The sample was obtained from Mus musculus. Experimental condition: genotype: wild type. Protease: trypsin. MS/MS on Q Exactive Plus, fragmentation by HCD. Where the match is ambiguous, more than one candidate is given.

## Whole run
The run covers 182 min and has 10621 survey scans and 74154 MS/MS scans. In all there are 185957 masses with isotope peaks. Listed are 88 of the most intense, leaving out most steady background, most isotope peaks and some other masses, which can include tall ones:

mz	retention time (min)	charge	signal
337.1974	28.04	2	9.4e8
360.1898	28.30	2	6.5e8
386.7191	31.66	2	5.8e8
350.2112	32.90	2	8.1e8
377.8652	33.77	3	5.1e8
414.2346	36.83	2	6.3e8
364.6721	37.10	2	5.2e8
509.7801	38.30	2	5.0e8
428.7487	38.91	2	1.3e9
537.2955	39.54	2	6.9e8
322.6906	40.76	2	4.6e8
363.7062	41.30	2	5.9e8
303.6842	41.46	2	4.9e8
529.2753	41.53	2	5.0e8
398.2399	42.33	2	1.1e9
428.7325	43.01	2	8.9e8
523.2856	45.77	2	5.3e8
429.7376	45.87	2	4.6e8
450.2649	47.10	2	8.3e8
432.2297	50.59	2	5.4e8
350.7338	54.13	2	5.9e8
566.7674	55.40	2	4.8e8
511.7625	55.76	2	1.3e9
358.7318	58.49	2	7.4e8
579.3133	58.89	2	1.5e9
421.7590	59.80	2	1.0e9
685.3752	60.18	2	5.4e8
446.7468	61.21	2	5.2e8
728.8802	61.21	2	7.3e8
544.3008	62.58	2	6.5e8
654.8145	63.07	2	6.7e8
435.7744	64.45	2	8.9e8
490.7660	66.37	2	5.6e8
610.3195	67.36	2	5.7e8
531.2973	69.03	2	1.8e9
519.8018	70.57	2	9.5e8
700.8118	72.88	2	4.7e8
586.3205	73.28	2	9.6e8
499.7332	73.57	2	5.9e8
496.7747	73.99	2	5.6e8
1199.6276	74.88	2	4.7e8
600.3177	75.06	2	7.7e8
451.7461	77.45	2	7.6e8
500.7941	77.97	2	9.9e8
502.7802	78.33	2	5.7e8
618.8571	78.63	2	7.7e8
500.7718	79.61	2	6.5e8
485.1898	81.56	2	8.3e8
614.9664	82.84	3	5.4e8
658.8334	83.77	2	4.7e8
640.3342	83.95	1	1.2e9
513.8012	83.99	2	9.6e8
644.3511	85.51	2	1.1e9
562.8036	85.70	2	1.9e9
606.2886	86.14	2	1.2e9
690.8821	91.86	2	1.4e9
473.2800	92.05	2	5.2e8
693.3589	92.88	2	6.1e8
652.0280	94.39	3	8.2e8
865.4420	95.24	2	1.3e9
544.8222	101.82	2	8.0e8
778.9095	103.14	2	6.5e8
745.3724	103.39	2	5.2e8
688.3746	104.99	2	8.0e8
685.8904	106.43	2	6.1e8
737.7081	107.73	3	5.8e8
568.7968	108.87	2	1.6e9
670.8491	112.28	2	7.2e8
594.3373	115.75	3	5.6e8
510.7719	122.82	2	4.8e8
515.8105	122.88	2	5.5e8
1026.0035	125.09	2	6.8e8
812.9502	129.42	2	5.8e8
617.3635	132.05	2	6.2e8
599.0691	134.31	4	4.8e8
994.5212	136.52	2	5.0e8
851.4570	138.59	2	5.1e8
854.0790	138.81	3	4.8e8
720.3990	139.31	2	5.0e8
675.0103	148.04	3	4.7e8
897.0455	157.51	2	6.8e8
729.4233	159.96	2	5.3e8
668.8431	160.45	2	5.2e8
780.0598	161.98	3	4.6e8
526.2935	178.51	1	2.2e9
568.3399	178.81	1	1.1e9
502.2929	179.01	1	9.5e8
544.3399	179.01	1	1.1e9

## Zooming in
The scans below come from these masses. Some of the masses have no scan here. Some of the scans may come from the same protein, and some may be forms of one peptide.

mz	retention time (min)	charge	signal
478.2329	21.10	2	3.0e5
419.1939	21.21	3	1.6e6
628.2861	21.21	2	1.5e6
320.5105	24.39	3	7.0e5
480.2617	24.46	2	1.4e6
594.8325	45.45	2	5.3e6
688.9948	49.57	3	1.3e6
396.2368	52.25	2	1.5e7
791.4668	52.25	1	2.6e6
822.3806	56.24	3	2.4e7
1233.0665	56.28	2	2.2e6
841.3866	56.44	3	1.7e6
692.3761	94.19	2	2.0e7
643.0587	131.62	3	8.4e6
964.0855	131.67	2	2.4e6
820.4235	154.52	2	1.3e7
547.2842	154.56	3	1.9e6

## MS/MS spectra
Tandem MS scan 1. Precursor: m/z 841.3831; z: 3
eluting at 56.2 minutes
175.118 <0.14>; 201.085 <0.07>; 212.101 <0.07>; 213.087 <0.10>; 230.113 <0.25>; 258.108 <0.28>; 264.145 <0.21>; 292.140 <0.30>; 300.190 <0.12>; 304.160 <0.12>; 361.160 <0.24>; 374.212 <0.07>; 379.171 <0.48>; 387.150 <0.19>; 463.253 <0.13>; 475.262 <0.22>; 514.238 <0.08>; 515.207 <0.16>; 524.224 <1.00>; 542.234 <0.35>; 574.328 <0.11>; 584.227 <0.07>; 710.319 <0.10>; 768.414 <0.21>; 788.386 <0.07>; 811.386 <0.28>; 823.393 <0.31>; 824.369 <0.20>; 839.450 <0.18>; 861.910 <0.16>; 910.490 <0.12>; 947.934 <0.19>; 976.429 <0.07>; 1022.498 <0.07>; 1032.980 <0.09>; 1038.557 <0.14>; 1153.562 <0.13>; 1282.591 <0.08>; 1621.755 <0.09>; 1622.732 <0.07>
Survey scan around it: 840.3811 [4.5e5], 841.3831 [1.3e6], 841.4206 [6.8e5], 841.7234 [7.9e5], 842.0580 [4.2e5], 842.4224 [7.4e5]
Likeliest peptide: [Carbamidomethyl]-AEEAGIGDTPNQEDQAAGHVTQAR (moderate, 70%)
Marked peaks:
175.118 <0.14> <y1>; 201.085 <0.07> <EA internal>; 212.101 <0.07> <PN internal>; 213.087 <0.10> <?>; 230.113 <0.25> <a2>; 258.108 <0.28> <b2>; 264.145 <0.21> <?>; 292.140 <0.30> <?>; 300.190 <0.12> <?>; 304.160 <0.12> <?>; 361.160 <0.24> <?>; 374.212 <0.07> <y3>; 379.171 <0.48> <?>; 387.150 <0.19> <b3>; 463.253 <0.13> <?>; 475.262 <0.22> <y4>; 514.238 <0.08> <?>; 515.207 <0.16> <b5>; 524.224 <1.00> <?>; 542.234 <0.35> <?>; 574.328 <0.11> <y5>; 584.227 <0.07> <PNQED internal>; 710.319 <0.10> <?>; 768.414 <0.21> <y7>; 788.386 <0.07> <?>; 811.386 <0.28> <y15(2+)>; 823.393 <0.31> <?>; 824.369 <0.20> <?>; 839.450 <0.18> <y8>; 861.910 <0.16> <y16(2+)>; 910.490 <0.12> <y9>; 947.934 <0.19> <y18(2+)>; 976.429 <0.07> <?>; 1022.498 <0.07> <?>; 1032.980 <0.09> <y20(2+)>; 1038.557 <0.14> <y10>; 1153.562 <0.13> <y11>; 1282.591 <0.08> <y12>; 1621.755 <0.09> <y15>; 1622.732 <0.07> <?>

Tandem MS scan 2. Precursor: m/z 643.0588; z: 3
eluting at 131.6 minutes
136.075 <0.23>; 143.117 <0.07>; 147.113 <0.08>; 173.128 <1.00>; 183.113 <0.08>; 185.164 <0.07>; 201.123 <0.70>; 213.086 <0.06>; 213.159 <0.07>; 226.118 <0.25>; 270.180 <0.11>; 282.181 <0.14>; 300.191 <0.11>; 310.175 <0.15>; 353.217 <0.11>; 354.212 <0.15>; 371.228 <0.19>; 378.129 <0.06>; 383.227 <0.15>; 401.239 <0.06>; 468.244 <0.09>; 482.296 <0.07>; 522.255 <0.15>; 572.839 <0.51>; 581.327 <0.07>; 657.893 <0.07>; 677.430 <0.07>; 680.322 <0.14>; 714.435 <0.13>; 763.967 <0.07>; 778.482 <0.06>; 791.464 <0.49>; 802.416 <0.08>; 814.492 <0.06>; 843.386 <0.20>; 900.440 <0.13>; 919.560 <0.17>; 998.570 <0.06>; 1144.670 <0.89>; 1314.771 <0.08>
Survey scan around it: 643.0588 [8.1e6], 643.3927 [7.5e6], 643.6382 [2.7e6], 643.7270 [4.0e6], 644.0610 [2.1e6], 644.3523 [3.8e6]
Likeliest peptide: SLVTVLGIPQKPIITGYK (very strong, 99%)
Marked peaks:
136.075 <0.23> <immonium Y>; 143.117 <0.07> <?>; 147.113 <0.08> <y1>; 173.128 <1.00> <a2>; 183.113 <0.08> <b2-H2O>; 185.164 <0.07> <LV-CO internal>; 201.123 <0.70> <b2>; 213.086 <0.06> <?>; 213.159 <0.07> <LV internal>; 226.118 <0.25> <PQ internal>; 270.180 <0.11> <VLG internal>; 282.181 <0.14> <b3-H2O>; 300.191 <0.11> <b3>; 310.175 <0.15> <y2>; 353.217 <0.11> <?>; 354.212 <0.15> <PQK internal>; 371.228 <0.19> <TVLG internal>; 378.129 <0.06> <?>; 383.227 <0.15> <b4-H2O>; 401.239 <0.06> <b4>; 468.244 <0.09> <y4>; 482.296 <0.07> <b5-H2O>; 522.255 <0.15> <?>; 572.839 <0.51> <y10(2+)>; 581.327 <0.07> <y5>; 657.893 <0.07> <y12(2+)>; 677.430 <0.07> <PQKPII internal>; 680.322 <0.14> <?>; 714.435 <0.13> <y13(2+)>; 763.967 <0.07> <y14(2+)>; 778.482 <0.06> <?>; 791.464 <0.49> <y7>; 802.416 <0.08> <?>; 814.492 <0.06> <y15(2+)>; 843.386 <0.20> <?>; 900.440 <0.13> <?>; 919.560 <0.17> <y8>; 998.570 <0.06> <?>; 1144.670 <0.89> <y10>; 1314.771 <0.08> <y12>

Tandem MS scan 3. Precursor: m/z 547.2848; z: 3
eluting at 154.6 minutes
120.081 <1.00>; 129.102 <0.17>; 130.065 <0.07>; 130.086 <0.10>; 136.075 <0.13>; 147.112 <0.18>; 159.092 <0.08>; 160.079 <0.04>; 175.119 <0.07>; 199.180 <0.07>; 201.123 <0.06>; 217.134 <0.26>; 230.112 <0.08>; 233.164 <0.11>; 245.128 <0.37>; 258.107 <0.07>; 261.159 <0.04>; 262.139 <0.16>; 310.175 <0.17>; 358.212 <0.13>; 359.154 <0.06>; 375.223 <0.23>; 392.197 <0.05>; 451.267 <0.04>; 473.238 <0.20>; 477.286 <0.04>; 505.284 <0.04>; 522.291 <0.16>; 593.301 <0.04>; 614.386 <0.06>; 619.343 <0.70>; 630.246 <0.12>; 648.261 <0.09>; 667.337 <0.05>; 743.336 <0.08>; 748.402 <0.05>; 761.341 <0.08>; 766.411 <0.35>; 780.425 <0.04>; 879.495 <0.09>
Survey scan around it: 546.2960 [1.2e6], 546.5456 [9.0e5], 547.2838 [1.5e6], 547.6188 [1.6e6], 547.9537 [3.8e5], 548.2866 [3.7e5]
Likeliest peptide: MTQESALIFPFLN[Deamidated]K (very strong, 99%)
Marked peaks:
120.081 <1.00> <immonium F>; 129.102 <0.17> <y1-H2O>; 130.065 <0.07> <?>; 130.086 <0.10> <y1-NH3>; 136.075 <0.13> <?>; 147.112 <0.18> <y1>; 159.092 <0.08> <?>; 160.079 <0.04> <?>; 175.119 <0.07> <?>; 199.180 <0.07> <?>; 201.123 <0.06> <?>; 217.134 <0.26> <FP-CO internal>; 230.112 <0.08> <TQ internal>; 233.164 <0.11> <IF-CO internal>; 245.128 <0.37> <FP internal>; 258.107 <0.07> <QE internal>; 261.159 <0.04> <IF internal>; 262.139 <0.16> <y2>; 310.175 <0.17> <y5(2+)>; 358.212 <0.13> <IFP internal>; 359.154 <0.06> <TQE internal>; 375.223 <0.23> <y3>; 392.197 <0.05> <FPF internal>; 451.267 <0.04> <?>; 473.238 <0.20> <PFLN[Deamidated] internal>; 477.286 <0.04> <?>; 505.284 <0.04> <?>; 522.291 <0.16> <y4>; 593.301 <0.04> <?>; 614.386 <0.06> <?>; 619.343 <0.70> <y5>; 630.246 <0.12> <?>; 648.261 <0.09> <b6>; 667.337 <0.05> <?>; 743.336 <0.08> <b7-H2O>; 748.402 <0.05> <?>; 761.341 <0.08> <b7>; 766.411 <0.35> <y6>; 780.425 <0.04> <?>; 879.495 <0.09> <y7>

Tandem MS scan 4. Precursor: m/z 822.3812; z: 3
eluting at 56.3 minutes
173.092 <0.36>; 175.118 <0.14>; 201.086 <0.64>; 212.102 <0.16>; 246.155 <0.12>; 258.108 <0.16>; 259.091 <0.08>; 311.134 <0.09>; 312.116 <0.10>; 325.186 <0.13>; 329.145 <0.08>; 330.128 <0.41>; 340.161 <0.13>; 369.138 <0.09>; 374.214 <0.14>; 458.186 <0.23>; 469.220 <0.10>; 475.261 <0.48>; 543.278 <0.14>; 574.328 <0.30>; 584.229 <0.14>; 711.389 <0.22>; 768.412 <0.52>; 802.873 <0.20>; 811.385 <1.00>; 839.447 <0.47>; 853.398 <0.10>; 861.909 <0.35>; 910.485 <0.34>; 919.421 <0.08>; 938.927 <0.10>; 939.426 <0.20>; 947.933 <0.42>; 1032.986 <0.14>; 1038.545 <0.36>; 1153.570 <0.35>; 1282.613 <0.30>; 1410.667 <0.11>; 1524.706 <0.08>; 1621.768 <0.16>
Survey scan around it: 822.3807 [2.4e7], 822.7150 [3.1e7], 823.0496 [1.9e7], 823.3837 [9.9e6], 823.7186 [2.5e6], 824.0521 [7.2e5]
Likeliest peptide: AEEAGIGDTPNQEDQAAGHVTQAR (very strong, 99%)
Marked peaks:
173.092 <0.36> <a2>; 175.118 <0.14> <y1>; 201.086 <0.64> <b2>; 212.102 <0.16> <PN internal>; 246.155 <0.12> <y2>; 258.108 <0.16> <QE internal>; 259.091 <0.08> <EE internal>; 311.134 <0.09> <?>; 312.116 <0.10> <b3-H2O>; 325.186 <0.13> <?>; 329.145 <0.08> <?>; 330.128 <0.41> <b3>; 340.161 <0.13> <PNQ internal>; 369.138 <0.09> <?>; 374.214 <0.14> <y3>; 458.186 <0.23> <b5>; 469.220 <0.10> <?>; 475.261 <0.48> <y4>; 543.278 <0.14> <?>; 574.328 <0.30> <y5>; 584.229 <0.14> <PNQED internal>; 711.389 <0.22> <y6>; 768.412 <0.52> <y7>; 802.873 <0.20> <y15-NH3(2+)>; 811.385 <1.00> <y15(2+)>; 839.447 <0.47> <y8>; 853.398 <0.10> <y16-NH3(2+)>; 861.909 <0.35> <y16(2+)>; 910.485 <0.34> <y9>; 919.421 <0.08> <y17(2+)>; 938.927 <0.10> <y18-H2O(2+)>; 939.426 <0.20> <y18-NH3(2+)>; 947.933 <0.42> <y18(2+)>; 1032.986 <0.14> <y20(2+)>; 1038.545 <0.36> <y10>; 1153.570 <0.35> <y11>; 1282.613 <0.30> <y12>; 1410.667 <0.11> <y13>; 1524.706 <0.08> <y14>; 1621.768 <0.16> <y15>

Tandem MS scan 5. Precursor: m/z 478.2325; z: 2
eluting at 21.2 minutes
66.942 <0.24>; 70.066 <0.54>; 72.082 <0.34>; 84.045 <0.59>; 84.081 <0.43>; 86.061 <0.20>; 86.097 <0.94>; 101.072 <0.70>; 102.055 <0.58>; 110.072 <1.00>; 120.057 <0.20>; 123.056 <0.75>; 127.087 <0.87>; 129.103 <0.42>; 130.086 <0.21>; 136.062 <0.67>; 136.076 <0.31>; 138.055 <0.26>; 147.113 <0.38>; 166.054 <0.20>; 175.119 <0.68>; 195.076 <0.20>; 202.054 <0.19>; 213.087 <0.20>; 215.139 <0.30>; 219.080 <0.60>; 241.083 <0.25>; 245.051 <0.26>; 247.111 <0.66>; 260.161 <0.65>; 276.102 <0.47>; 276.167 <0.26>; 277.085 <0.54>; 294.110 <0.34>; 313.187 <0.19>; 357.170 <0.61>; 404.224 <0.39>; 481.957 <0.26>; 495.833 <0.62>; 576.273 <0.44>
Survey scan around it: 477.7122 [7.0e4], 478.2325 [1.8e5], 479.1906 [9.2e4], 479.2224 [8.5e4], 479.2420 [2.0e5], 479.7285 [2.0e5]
Likeliest peptide: ELHGDQTR (very strong, 99%)
Marked peaks:
66.942 <0.24> <?>; 70.066 <0.54> <?>; 72.082 <0.34> <?>; 84.045 <0.59> <immonium E-H2O>; 84.081 <0.43> <?>; 86.061 <0.20> <?>; 86.097 <0.94> <immonium L/I>; 101.072 <0.70> <immonium Q>; 102.055 <0.58> <a1>; 110.072 <1.00> <immonium H>; 120.057 <0.20> <?>; 123.056 <0.75> <?>; 127.087 <0.87> <?>; 129.103 <0.42> <?>; 130.086 <0.21> <?>; 136.062 <0.67> <?>; 136.076 <0.31> <?>; 138.055 <0.26> <?>; 147.113 <0.38> <?>; 166.054 <0.20> <?>; 175.119 <0.68> <y1>; 195.076 <0.20> <?>; 202.054 <0.19> <?>; 213.087 <0.20> <?>; 215.139 <0.30> <a2>; 219.080 <0.60> <?>; 241.083 <0.25> <?>; 245.051 <0.26> <?>; 247.111 <0.66> <?>; 260.161 <0.65> <?>; 276.102 <0.47> <?>; 276.167 <0.26> <y2>; 277.085 <0.54> <?>; 294.110 <0.34> <?>; 313.187 <0.19> <?>; 357.170 <0.61> <y6(2+)>; 404.224 <0.39> <y3>; 481.957 <0.26> <?>; 495.833 <0.62> <?>; 576.273 <0.44> <y5>

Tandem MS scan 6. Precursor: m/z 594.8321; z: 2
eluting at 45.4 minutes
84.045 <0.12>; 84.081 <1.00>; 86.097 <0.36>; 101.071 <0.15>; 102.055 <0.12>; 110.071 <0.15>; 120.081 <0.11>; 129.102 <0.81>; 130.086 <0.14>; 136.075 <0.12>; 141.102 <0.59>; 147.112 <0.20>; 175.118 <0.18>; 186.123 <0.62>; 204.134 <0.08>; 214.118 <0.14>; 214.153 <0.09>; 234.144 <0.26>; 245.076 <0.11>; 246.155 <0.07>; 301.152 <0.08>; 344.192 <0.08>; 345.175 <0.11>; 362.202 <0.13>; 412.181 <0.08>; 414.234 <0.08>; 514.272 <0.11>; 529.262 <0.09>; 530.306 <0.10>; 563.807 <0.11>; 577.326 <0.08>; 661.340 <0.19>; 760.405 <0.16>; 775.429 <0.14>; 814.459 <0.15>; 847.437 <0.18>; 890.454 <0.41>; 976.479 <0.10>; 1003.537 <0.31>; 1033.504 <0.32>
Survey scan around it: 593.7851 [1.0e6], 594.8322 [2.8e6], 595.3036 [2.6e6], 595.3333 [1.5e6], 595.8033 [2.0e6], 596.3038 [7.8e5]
Likeliest peptide: [Carbamidomethyl]-KLDLSNVQSK (weak, 60%) or K[Carbamidomethyl]LDLSNVQSK (very weak, 30%)
The peaks do not settle the modification site.
Marked peaks (best match):
84.045 <0.12> <immonium Q-NH3>; 84.081 <1.00> <immonium K-NH3>; 86.097 <0.36> <immonium L/I>; 101.071 <0.15> <immonium Q>; 102.055 <0.12> <?>; 110.071 <0.15> <?>; 120.081 <0.11> <?>; 129.102 <0.81> <y1-H2O>; 130.086 <0.14> <y1-NH3>; 136.075 <0.12> <?>; 141.102 <0.59> <?>; 147.112 <0.20> <y1>; 175.118 <0.18> <?>; 186.123 <0.62> <b1>; 204.134 <0.08> <?>; 214.118 <0.14> <?>; 214.153 <0.09> <?>; 234.144 <0.26> <y2>; 245.076 <0.11> <?>; 246.155 <0.07> <?>; 301.152 <0.08> <?>; 344.192 <0.08> <y3-H2O>; 345.175 <0.11> <y3-NH3>; 362.202 <0.13> <y3>; 412.181 <0.08> <?>; 414.234 <0.08> <b3>; 514.272 <0.11> <?>; 529.262 <0.09> <?>; 530.306 <0.10> <?>; 563.807 <0.11> <?>; 577.326 <0.08> <?>; 661.340 <0.19> <?>; 760.405 <0.16> <?>; 775.429 <0.14> <y7>; 814.459 <0.15> <?>; 847.437 <0.18> <?>; 890.454 <0.41> <y8>; 976.479 <0.10> <?>; 1003.537 <0.31> <y9>; 1033.504 <0.32> <?>

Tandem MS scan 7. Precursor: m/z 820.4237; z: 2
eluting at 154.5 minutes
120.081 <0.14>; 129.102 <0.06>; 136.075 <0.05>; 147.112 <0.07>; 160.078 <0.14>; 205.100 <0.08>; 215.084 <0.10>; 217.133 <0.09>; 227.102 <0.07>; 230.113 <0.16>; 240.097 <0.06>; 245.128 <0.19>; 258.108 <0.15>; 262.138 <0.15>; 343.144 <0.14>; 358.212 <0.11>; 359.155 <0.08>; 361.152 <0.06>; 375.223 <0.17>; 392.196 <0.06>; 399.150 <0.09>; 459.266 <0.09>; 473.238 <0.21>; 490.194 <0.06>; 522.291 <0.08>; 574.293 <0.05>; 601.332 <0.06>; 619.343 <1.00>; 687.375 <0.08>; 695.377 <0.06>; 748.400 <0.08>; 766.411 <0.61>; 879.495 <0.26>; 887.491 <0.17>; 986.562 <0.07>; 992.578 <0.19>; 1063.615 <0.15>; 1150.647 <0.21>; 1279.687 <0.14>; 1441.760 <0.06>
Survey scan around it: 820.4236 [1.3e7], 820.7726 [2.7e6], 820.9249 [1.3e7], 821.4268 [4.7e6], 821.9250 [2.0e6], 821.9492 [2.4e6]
Same neutral mass as scan 3, in a different charge state and at about the same time. Shared peaks include scan 3's y1, y2, y3, y4, y5, y6 and y7.
Likeliest peptide: MTQESALIFPFLN[Deamidated]K (very strong, 99%)
Marked peaks:
120.081 <0.14> <immonium F>; 129.102 <0.06> <y1-H2O>; 136.075 <0.05> <?>; 147.112 <0.07> <y1>; 160.078 <0.14> <?>; 205.100 <0.08> <a2>; 215.084 <0.10> <b2-H2O>; 217.133 <0.09> <FP-CO internal>; 227.102 <0.07> <?>; 230.113 <0.16> <TQ internal>; 240.097 <0.06> <QE-H2O internal>; 245.128 <0.19> <FP internal>; 258.108 <0.15> <QE internal>; 262.138 <0.15> <y2>; 343.144 <0.14> <b3-H2O>; 358.212 <0.11> <IFP internal>; 359.155 <0.08> <TQE internal>; 361.152 <0.06> <b3>; 375.223 <0.17> <y3>; 392.196 <0.06> <FPF internal>; 399.150 <0.09> <?>; 459.266 <0.09> <?>; 473.238 <0.21> <PFLN[Deamidated] internal>; 490.194 <0.06> <b4>; 522.291 <0.08> <y4>; 574.293 <0.05> <?>; 601.332 <0.06> <?>; 619.343 <1.00> <y5>; 687.375 <0.08> <?>; 695.377 <0.06> <y12-H2O(2+)>; 748.400 <0.08> <?>; 766.411 <0.61> <y6>; 879.495 <0.26> <y7>; 887.491 <0.17> <?>; 986.562 <0.07> <?>; 992.578 <0.19> <y8>; 1063.615 <0.15> <y9>; 1150.647 <0.21> <y10>; 1279.687 <0.14> <y11>; 1441.760 <0.06> <?>

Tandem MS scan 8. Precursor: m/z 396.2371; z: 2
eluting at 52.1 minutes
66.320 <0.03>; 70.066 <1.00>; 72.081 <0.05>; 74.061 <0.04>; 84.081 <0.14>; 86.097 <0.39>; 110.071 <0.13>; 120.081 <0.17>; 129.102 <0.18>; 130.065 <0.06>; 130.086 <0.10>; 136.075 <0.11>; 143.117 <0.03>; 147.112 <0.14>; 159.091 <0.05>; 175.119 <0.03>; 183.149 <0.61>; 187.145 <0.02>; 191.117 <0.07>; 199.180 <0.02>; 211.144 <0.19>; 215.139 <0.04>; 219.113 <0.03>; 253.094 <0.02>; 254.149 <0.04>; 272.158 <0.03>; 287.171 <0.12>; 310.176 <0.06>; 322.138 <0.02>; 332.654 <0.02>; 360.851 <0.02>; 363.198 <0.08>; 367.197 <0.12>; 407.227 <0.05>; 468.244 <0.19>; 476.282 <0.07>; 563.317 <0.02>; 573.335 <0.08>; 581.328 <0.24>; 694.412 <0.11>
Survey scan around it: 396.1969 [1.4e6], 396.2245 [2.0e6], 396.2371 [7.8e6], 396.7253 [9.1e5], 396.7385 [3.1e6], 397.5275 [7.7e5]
Compared with scan 2, this peptide measures about 1135.69 Da lighter. The peaks in common include scan 2's y1, y2, y4 and y5.
Likeliest peptide: PIITGYK (very strong, 99%)
Marked peaks:
66.320 <0.03> <?>; 70.066 <1.00> <immonium P>; 72.081 <0.05> <?>; 74.061 <0.04> <immonium T>; 84.081 <0.14> <immonium K-NH3>; 86.097 <0.39> <immonium L/I>; 110.071 <0.13> <?>; 120.081 <0.17> <?>; 129.102 <0.18> <y1-H2O>; 130.065 <0.06> <?>; 130.086 <0.10> <y1-NH3>; 136.075 <0.11> <immonium Y>; 143.117 <0.03> <?>; 147.112 <0.14> <y1>; 159.091 <0.05> <?>; 175.119 <0.03> <?>; 183.149 <0.61> <a2>; 187.145 <0.02> <IT-CO internal>; 191.117 <0.07> <?>; 199.180 <0.02> <?>; 211.144 <0.19> <b2>; 215.139 <0.04> <IT internal>; 219.113 <0.03> <?>; 253.094 <0.02> <?>; 254.149 <0.04> <ITG-H2O internal>; 272.158 <0.03> <ITG internal>; 287.171 <0.12> <?>; 310.176 <0.06> <y2>; 322.138 <0.02> <TGY internal>; 332.654 <0.02> <?>; 360.851 <0.02> <?>; 363.198 <0.08> <?>; 367.197 <0.12> <y3>; 407.227 <0.05> <?>; 468.244 <0.19> <y4>; 476.282 <0.07> <?>; 563.317 <0.02> <y5-H2O>; 573.335 <0.08> <?>; 581.328 <0.24> <y5>; 694.412 <0.11> <y6>

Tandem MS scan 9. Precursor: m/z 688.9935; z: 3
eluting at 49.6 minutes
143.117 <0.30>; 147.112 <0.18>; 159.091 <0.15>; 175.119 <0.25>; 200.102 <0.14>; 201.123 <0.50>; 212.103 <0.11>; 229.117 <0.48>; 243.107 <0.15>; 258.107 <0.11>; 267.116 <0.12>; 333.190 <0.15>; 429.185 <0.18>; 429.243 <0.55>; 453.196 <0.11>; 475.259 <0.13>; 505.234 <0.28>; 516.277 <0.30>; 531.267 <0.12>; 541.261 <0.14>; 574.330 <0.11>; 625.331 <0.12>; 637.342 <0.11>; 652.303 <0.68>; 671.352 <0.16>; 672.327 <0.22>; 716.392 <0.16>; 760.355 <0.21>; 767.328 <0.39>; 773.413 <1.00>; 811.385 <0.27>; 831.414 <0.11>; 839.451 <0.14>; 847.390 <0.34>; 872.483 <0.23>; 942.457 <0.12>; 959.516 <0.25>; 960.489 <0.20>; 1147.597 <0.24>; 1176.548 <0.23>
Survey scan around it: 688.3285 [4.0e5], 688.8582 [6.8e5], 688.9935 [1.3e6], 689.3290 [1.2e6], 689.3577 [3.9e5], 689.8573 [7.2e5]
Compared with scan 4, this peptide measures about 400.16 Da lighter. The peaks in common include scan 4's y1, y4, y5, y8 and y15(2+).
Likeliest peptide: GIGDTPNQEDQAAGHVTQAR (strong, 90%)
Marked peaks:
143.117 <0.30> <a2>; 147.112 <0.18> <?>; 159.091 <0.15> <?>; 175.119 <0.25> <y1>; 200.102 <0.14> <?>; 201.123 <0.50> <?>; 212.103 <0.11> <?>; 229.117 <0.48> <?>; 243.107 <0.15> <?>; 258.107 <0.11> <?>; 267.116 <0.12> <?>; 333.190 <0.15> <?>; 429.185 <0.18> <?>; 429.243 <0.55> <?>; 453.196 <0.11> <?>; 475.259 <0.13> <y4>; 505.234 <0.28> <?>; 516.277 <0.30> <?>; 531.267 <0.12> <?>; 541.261 <0.14> <b6>; 574.330 <0.11> <y5>; 625.331 <0.12> <?>; 637.342 <0.11> <?>; 652.303 <0.68> <?>; 671.352 <0.16> <?>; 672.327 <0.22> <?>; 716.392 <0.16> <?>; 760.355 <0.21> <?>; 767.328 <0.39> <?>; 773.413 <1.00> <?>; 811.385 <0.27> <y15(2+)>; 831.414 <0.11> <?>; 839.451 <0.14> <y8>; 847.390 <0.34> <?>; 872.483 <0.23> <?>; 942.457 <0.12> <?>; 959.516 <0.25> <?>; 960.489 <0.20> <?>; 1147.597 <0.24> <?>; 1176.548 <0.23> <?>

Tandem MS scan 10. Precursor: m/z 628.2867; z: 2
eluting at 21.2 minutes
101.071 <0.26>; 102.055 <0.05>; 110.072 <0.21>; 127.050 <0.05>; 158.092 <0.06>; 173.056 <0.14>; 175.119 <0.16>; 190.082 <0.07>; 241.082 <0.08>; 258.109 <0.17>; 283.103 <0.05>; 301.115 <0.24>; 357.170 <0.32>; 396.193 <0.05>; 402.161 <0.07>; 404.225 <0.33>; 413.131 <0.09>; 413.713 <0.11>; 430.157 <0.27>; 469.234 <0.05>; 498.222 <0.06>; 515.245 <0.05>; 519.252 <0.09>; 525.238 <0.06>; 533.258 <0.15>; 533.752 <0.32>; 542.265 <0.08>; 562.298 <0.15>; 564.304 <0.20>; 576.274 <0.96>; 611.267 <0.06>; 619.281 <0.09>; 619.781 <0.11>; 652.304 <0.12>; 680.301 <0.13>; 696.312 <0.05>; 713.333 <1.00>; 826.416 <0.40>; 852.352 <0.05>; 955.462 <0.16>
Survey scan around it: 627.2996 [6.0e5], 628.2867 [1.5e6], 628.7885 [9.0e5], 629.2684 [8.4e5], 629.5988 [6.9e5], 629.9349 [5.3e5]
Compared with scan 5, this peptide measures about 300.11 Da heavier. Recurring here: that scan's y1, y3, y5 and y6(2+).
Likeliest peptide: GDQELHGDQTR (very strong, 99%)
Marked peaks:
101.071 <0.26> <immonium Q>; 102.055 <0.05> <immonium E>; 110.072 <0.21> <immonium H>; 127.050 <0.05> <?>; 158.092 <0.06> <y1-NH3>; 173.056 <0.14> <b2>; 175.119 <0.16> <y1>; 190.082 <0.07> <?>; 241.082 <0.08> <?>; 258.109 <0.17> <QE internal>; 283.103 <0.05> <b3-H2O>; 301.115 <0.24> <b3>; 357.170 <0.32> <y6(2+)>; 396.193 <0.05> <?>; 402.161 <0.07> <a4>; 404.225 <0.33> <y3>; 413.131 <0.09> <b4-NH3>; 413.713 <0.11> <y7(2+)>; 430.157 <0.27> <b4>; 469.234 <0.05> <?>; 498.222 <0.06> <?>; 515.245 <0.05> <?>; 519.252 <0.09> <y4>; 525.238 <0.06> <?>; 533.258 <0.15> <y9-H2O(2+)>; 533.752 <0.32> <y9-NH3(2+)>; 542.265 <0.08> <y9(2+)>; 562.298 <0.15> <?>; 564.304 <0.20> <?>; 576.274 <0.96> <y5>; 611.267 <0.06> <?>; 619.281 <0.09> <prec-H2O(2+)>; 619.781 <0.11> <prec-H2O(2+) M+1>; 652.304 <0.12> <a6>; 680.301 <0.13> <b6>; 696.312 <0.05> <y6-NH3>; 713.333 <1.00> <y6>; 826.416 <0.40> <y7>; 852.352 <0.05> <b8>; 955.462 <0.16> <y8>

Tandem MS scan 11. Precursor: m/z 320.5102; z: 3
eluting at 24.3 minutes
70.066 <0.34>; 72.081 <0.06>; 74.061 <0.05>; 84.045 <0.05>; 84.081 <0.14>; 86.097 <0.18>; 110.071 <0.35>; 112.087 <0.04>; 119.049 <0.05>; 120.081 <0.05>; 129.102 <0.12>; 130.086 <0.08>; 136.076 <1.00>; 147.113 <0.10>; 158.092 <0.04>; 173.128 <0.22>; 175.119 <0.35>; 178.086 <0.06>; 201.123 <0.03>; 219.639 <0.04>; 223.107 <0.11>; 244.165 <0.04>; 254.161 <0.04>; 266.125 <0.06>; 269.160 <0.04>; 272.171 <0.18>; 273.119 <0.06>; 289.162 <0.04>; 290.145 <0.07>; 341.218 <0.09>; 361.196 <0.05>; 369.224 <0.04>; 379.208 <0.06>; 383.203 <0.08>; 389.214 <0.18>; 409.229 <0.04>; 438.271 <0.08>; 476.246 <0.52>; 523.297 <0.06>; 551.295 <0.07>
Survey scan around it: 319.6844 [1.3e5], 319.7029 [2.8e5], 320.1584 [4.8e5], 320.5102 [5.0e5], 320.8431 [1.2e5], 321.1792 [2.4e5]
Likeliest peptide: RPEPAHPR (very strong, 98%)
Marked peaks:
70.066 <0.34> <immonium P>; 72.081 <0.06> <?>; 74.061 <0.05> <?>; 84.045 <0.05> <immonium E-H2O>; 84.081 <0.14> <?>; 86.097 <0.18> <?>; 110.071 <0.35> <immonium H>; 112.087 <0.04> <immonium R-NH3>; 119.049 <0.05> <?>; 120.081 <0.05> <?>; 129.102 <0.12> <?>; 130.086 <0.08> <?>; 136.076 <1.00> <?>; 147.113 <0.10> <?>; 158.092 <0.04> <y1-NH3>; 173.128 <0.22> <?>; 175.119 <0.35> <y1>; 178.086 <0.06> <?>; 201.123 <0.03> <?>; 219.639 <0.04> <?>; 223.107 <0.11> <?>; 244.165 <0.04> <?>; 254.161 <0.04> <b2>; 266.125 <0.06> <?>; 269.160 <0.04> <?>; 272.171 <0.18> <y2>; 273.119 <0.06> <?>; 289.162 <0.04> <y5(2+)>; 290.145 <0.07> <?>; 341.218 <0.09> <?>; 361.196 <0.05> <?>; 369.224 <0.04> <?>; 379.208 <0.06> <?>; 383.203 <0.08> <b3>; 389.214 <0.18> <?>; 409.229 <0.04> <y3>; 438.271 <0.08> <?>; 476.246 <0.52> <?>; 523.297 <0.06> <a5>; 551.295 <0.07> <b5>

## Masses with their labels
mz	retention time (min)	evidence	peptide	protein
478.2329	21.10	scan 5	ELHGDQTR	Cadm3
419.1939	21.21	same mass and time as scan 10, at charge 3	GDQELHGDQTR	Cadm3
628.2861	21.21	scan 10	GDQELHGDQTR	Cadm3
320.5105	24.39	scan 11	RPEPAHPR	Cadm3
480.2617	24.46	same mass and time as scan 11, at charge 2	RPEPAHPR	Cadm3
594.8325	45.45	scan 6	[Carbamidomethyl]-KLDLSNVQSK (site uncertain)	Mapt
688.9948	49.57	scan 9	GIGDTPNQEDQAAGHVTQAR	a variant or close relative of Mapt
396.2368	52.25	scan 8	PIITGYK	Cadm3
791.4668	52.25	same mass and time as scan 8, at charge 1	PIITGYK	Cadm3
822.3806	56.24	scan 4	AEEAGIGDTPNQEDQAAGHVTQAR	a variant or close relative of Mapt
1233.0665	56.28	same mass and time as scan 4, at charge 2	AEEAGIGDTPNQEDQAAGHVTQAR	a variant or close relative of Mapt
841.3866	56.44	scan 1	[Carbamidomethyl]-AEEAGIGDTPNQEDQAAGHVTQAR (uncertain)	a variant or close relative of Mapt, if the peptide is right
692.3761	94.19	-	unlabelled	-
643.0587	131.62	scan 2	SLVTVLGIPQKPIITGYK	Cadm3
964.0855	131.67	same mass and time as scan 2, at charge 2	SLVTVLGIPQKPIITGYK	Cadm3
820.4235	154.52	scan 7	MTQESALIFPFLN[Deamidated]K	Cadm3
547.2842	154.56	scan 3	MTQESALIFPFLN[Deamidated]K	Cadm3

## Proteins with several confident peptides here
- Scans 2, 3, 5, 7, 8, 10 and 11: 6 peptides of Cell adhesion molecule 3 (Cadm3, Q99N28). These scans cover residues 120-137, 166-176, 236-243 and 276-289 of its 396 residues.
- Scans 4, 6 and 9: 3 peptides of Microtubule-associated protein tau (Mapt, P10637) or of its close relatives. Scan 1 may belong here too.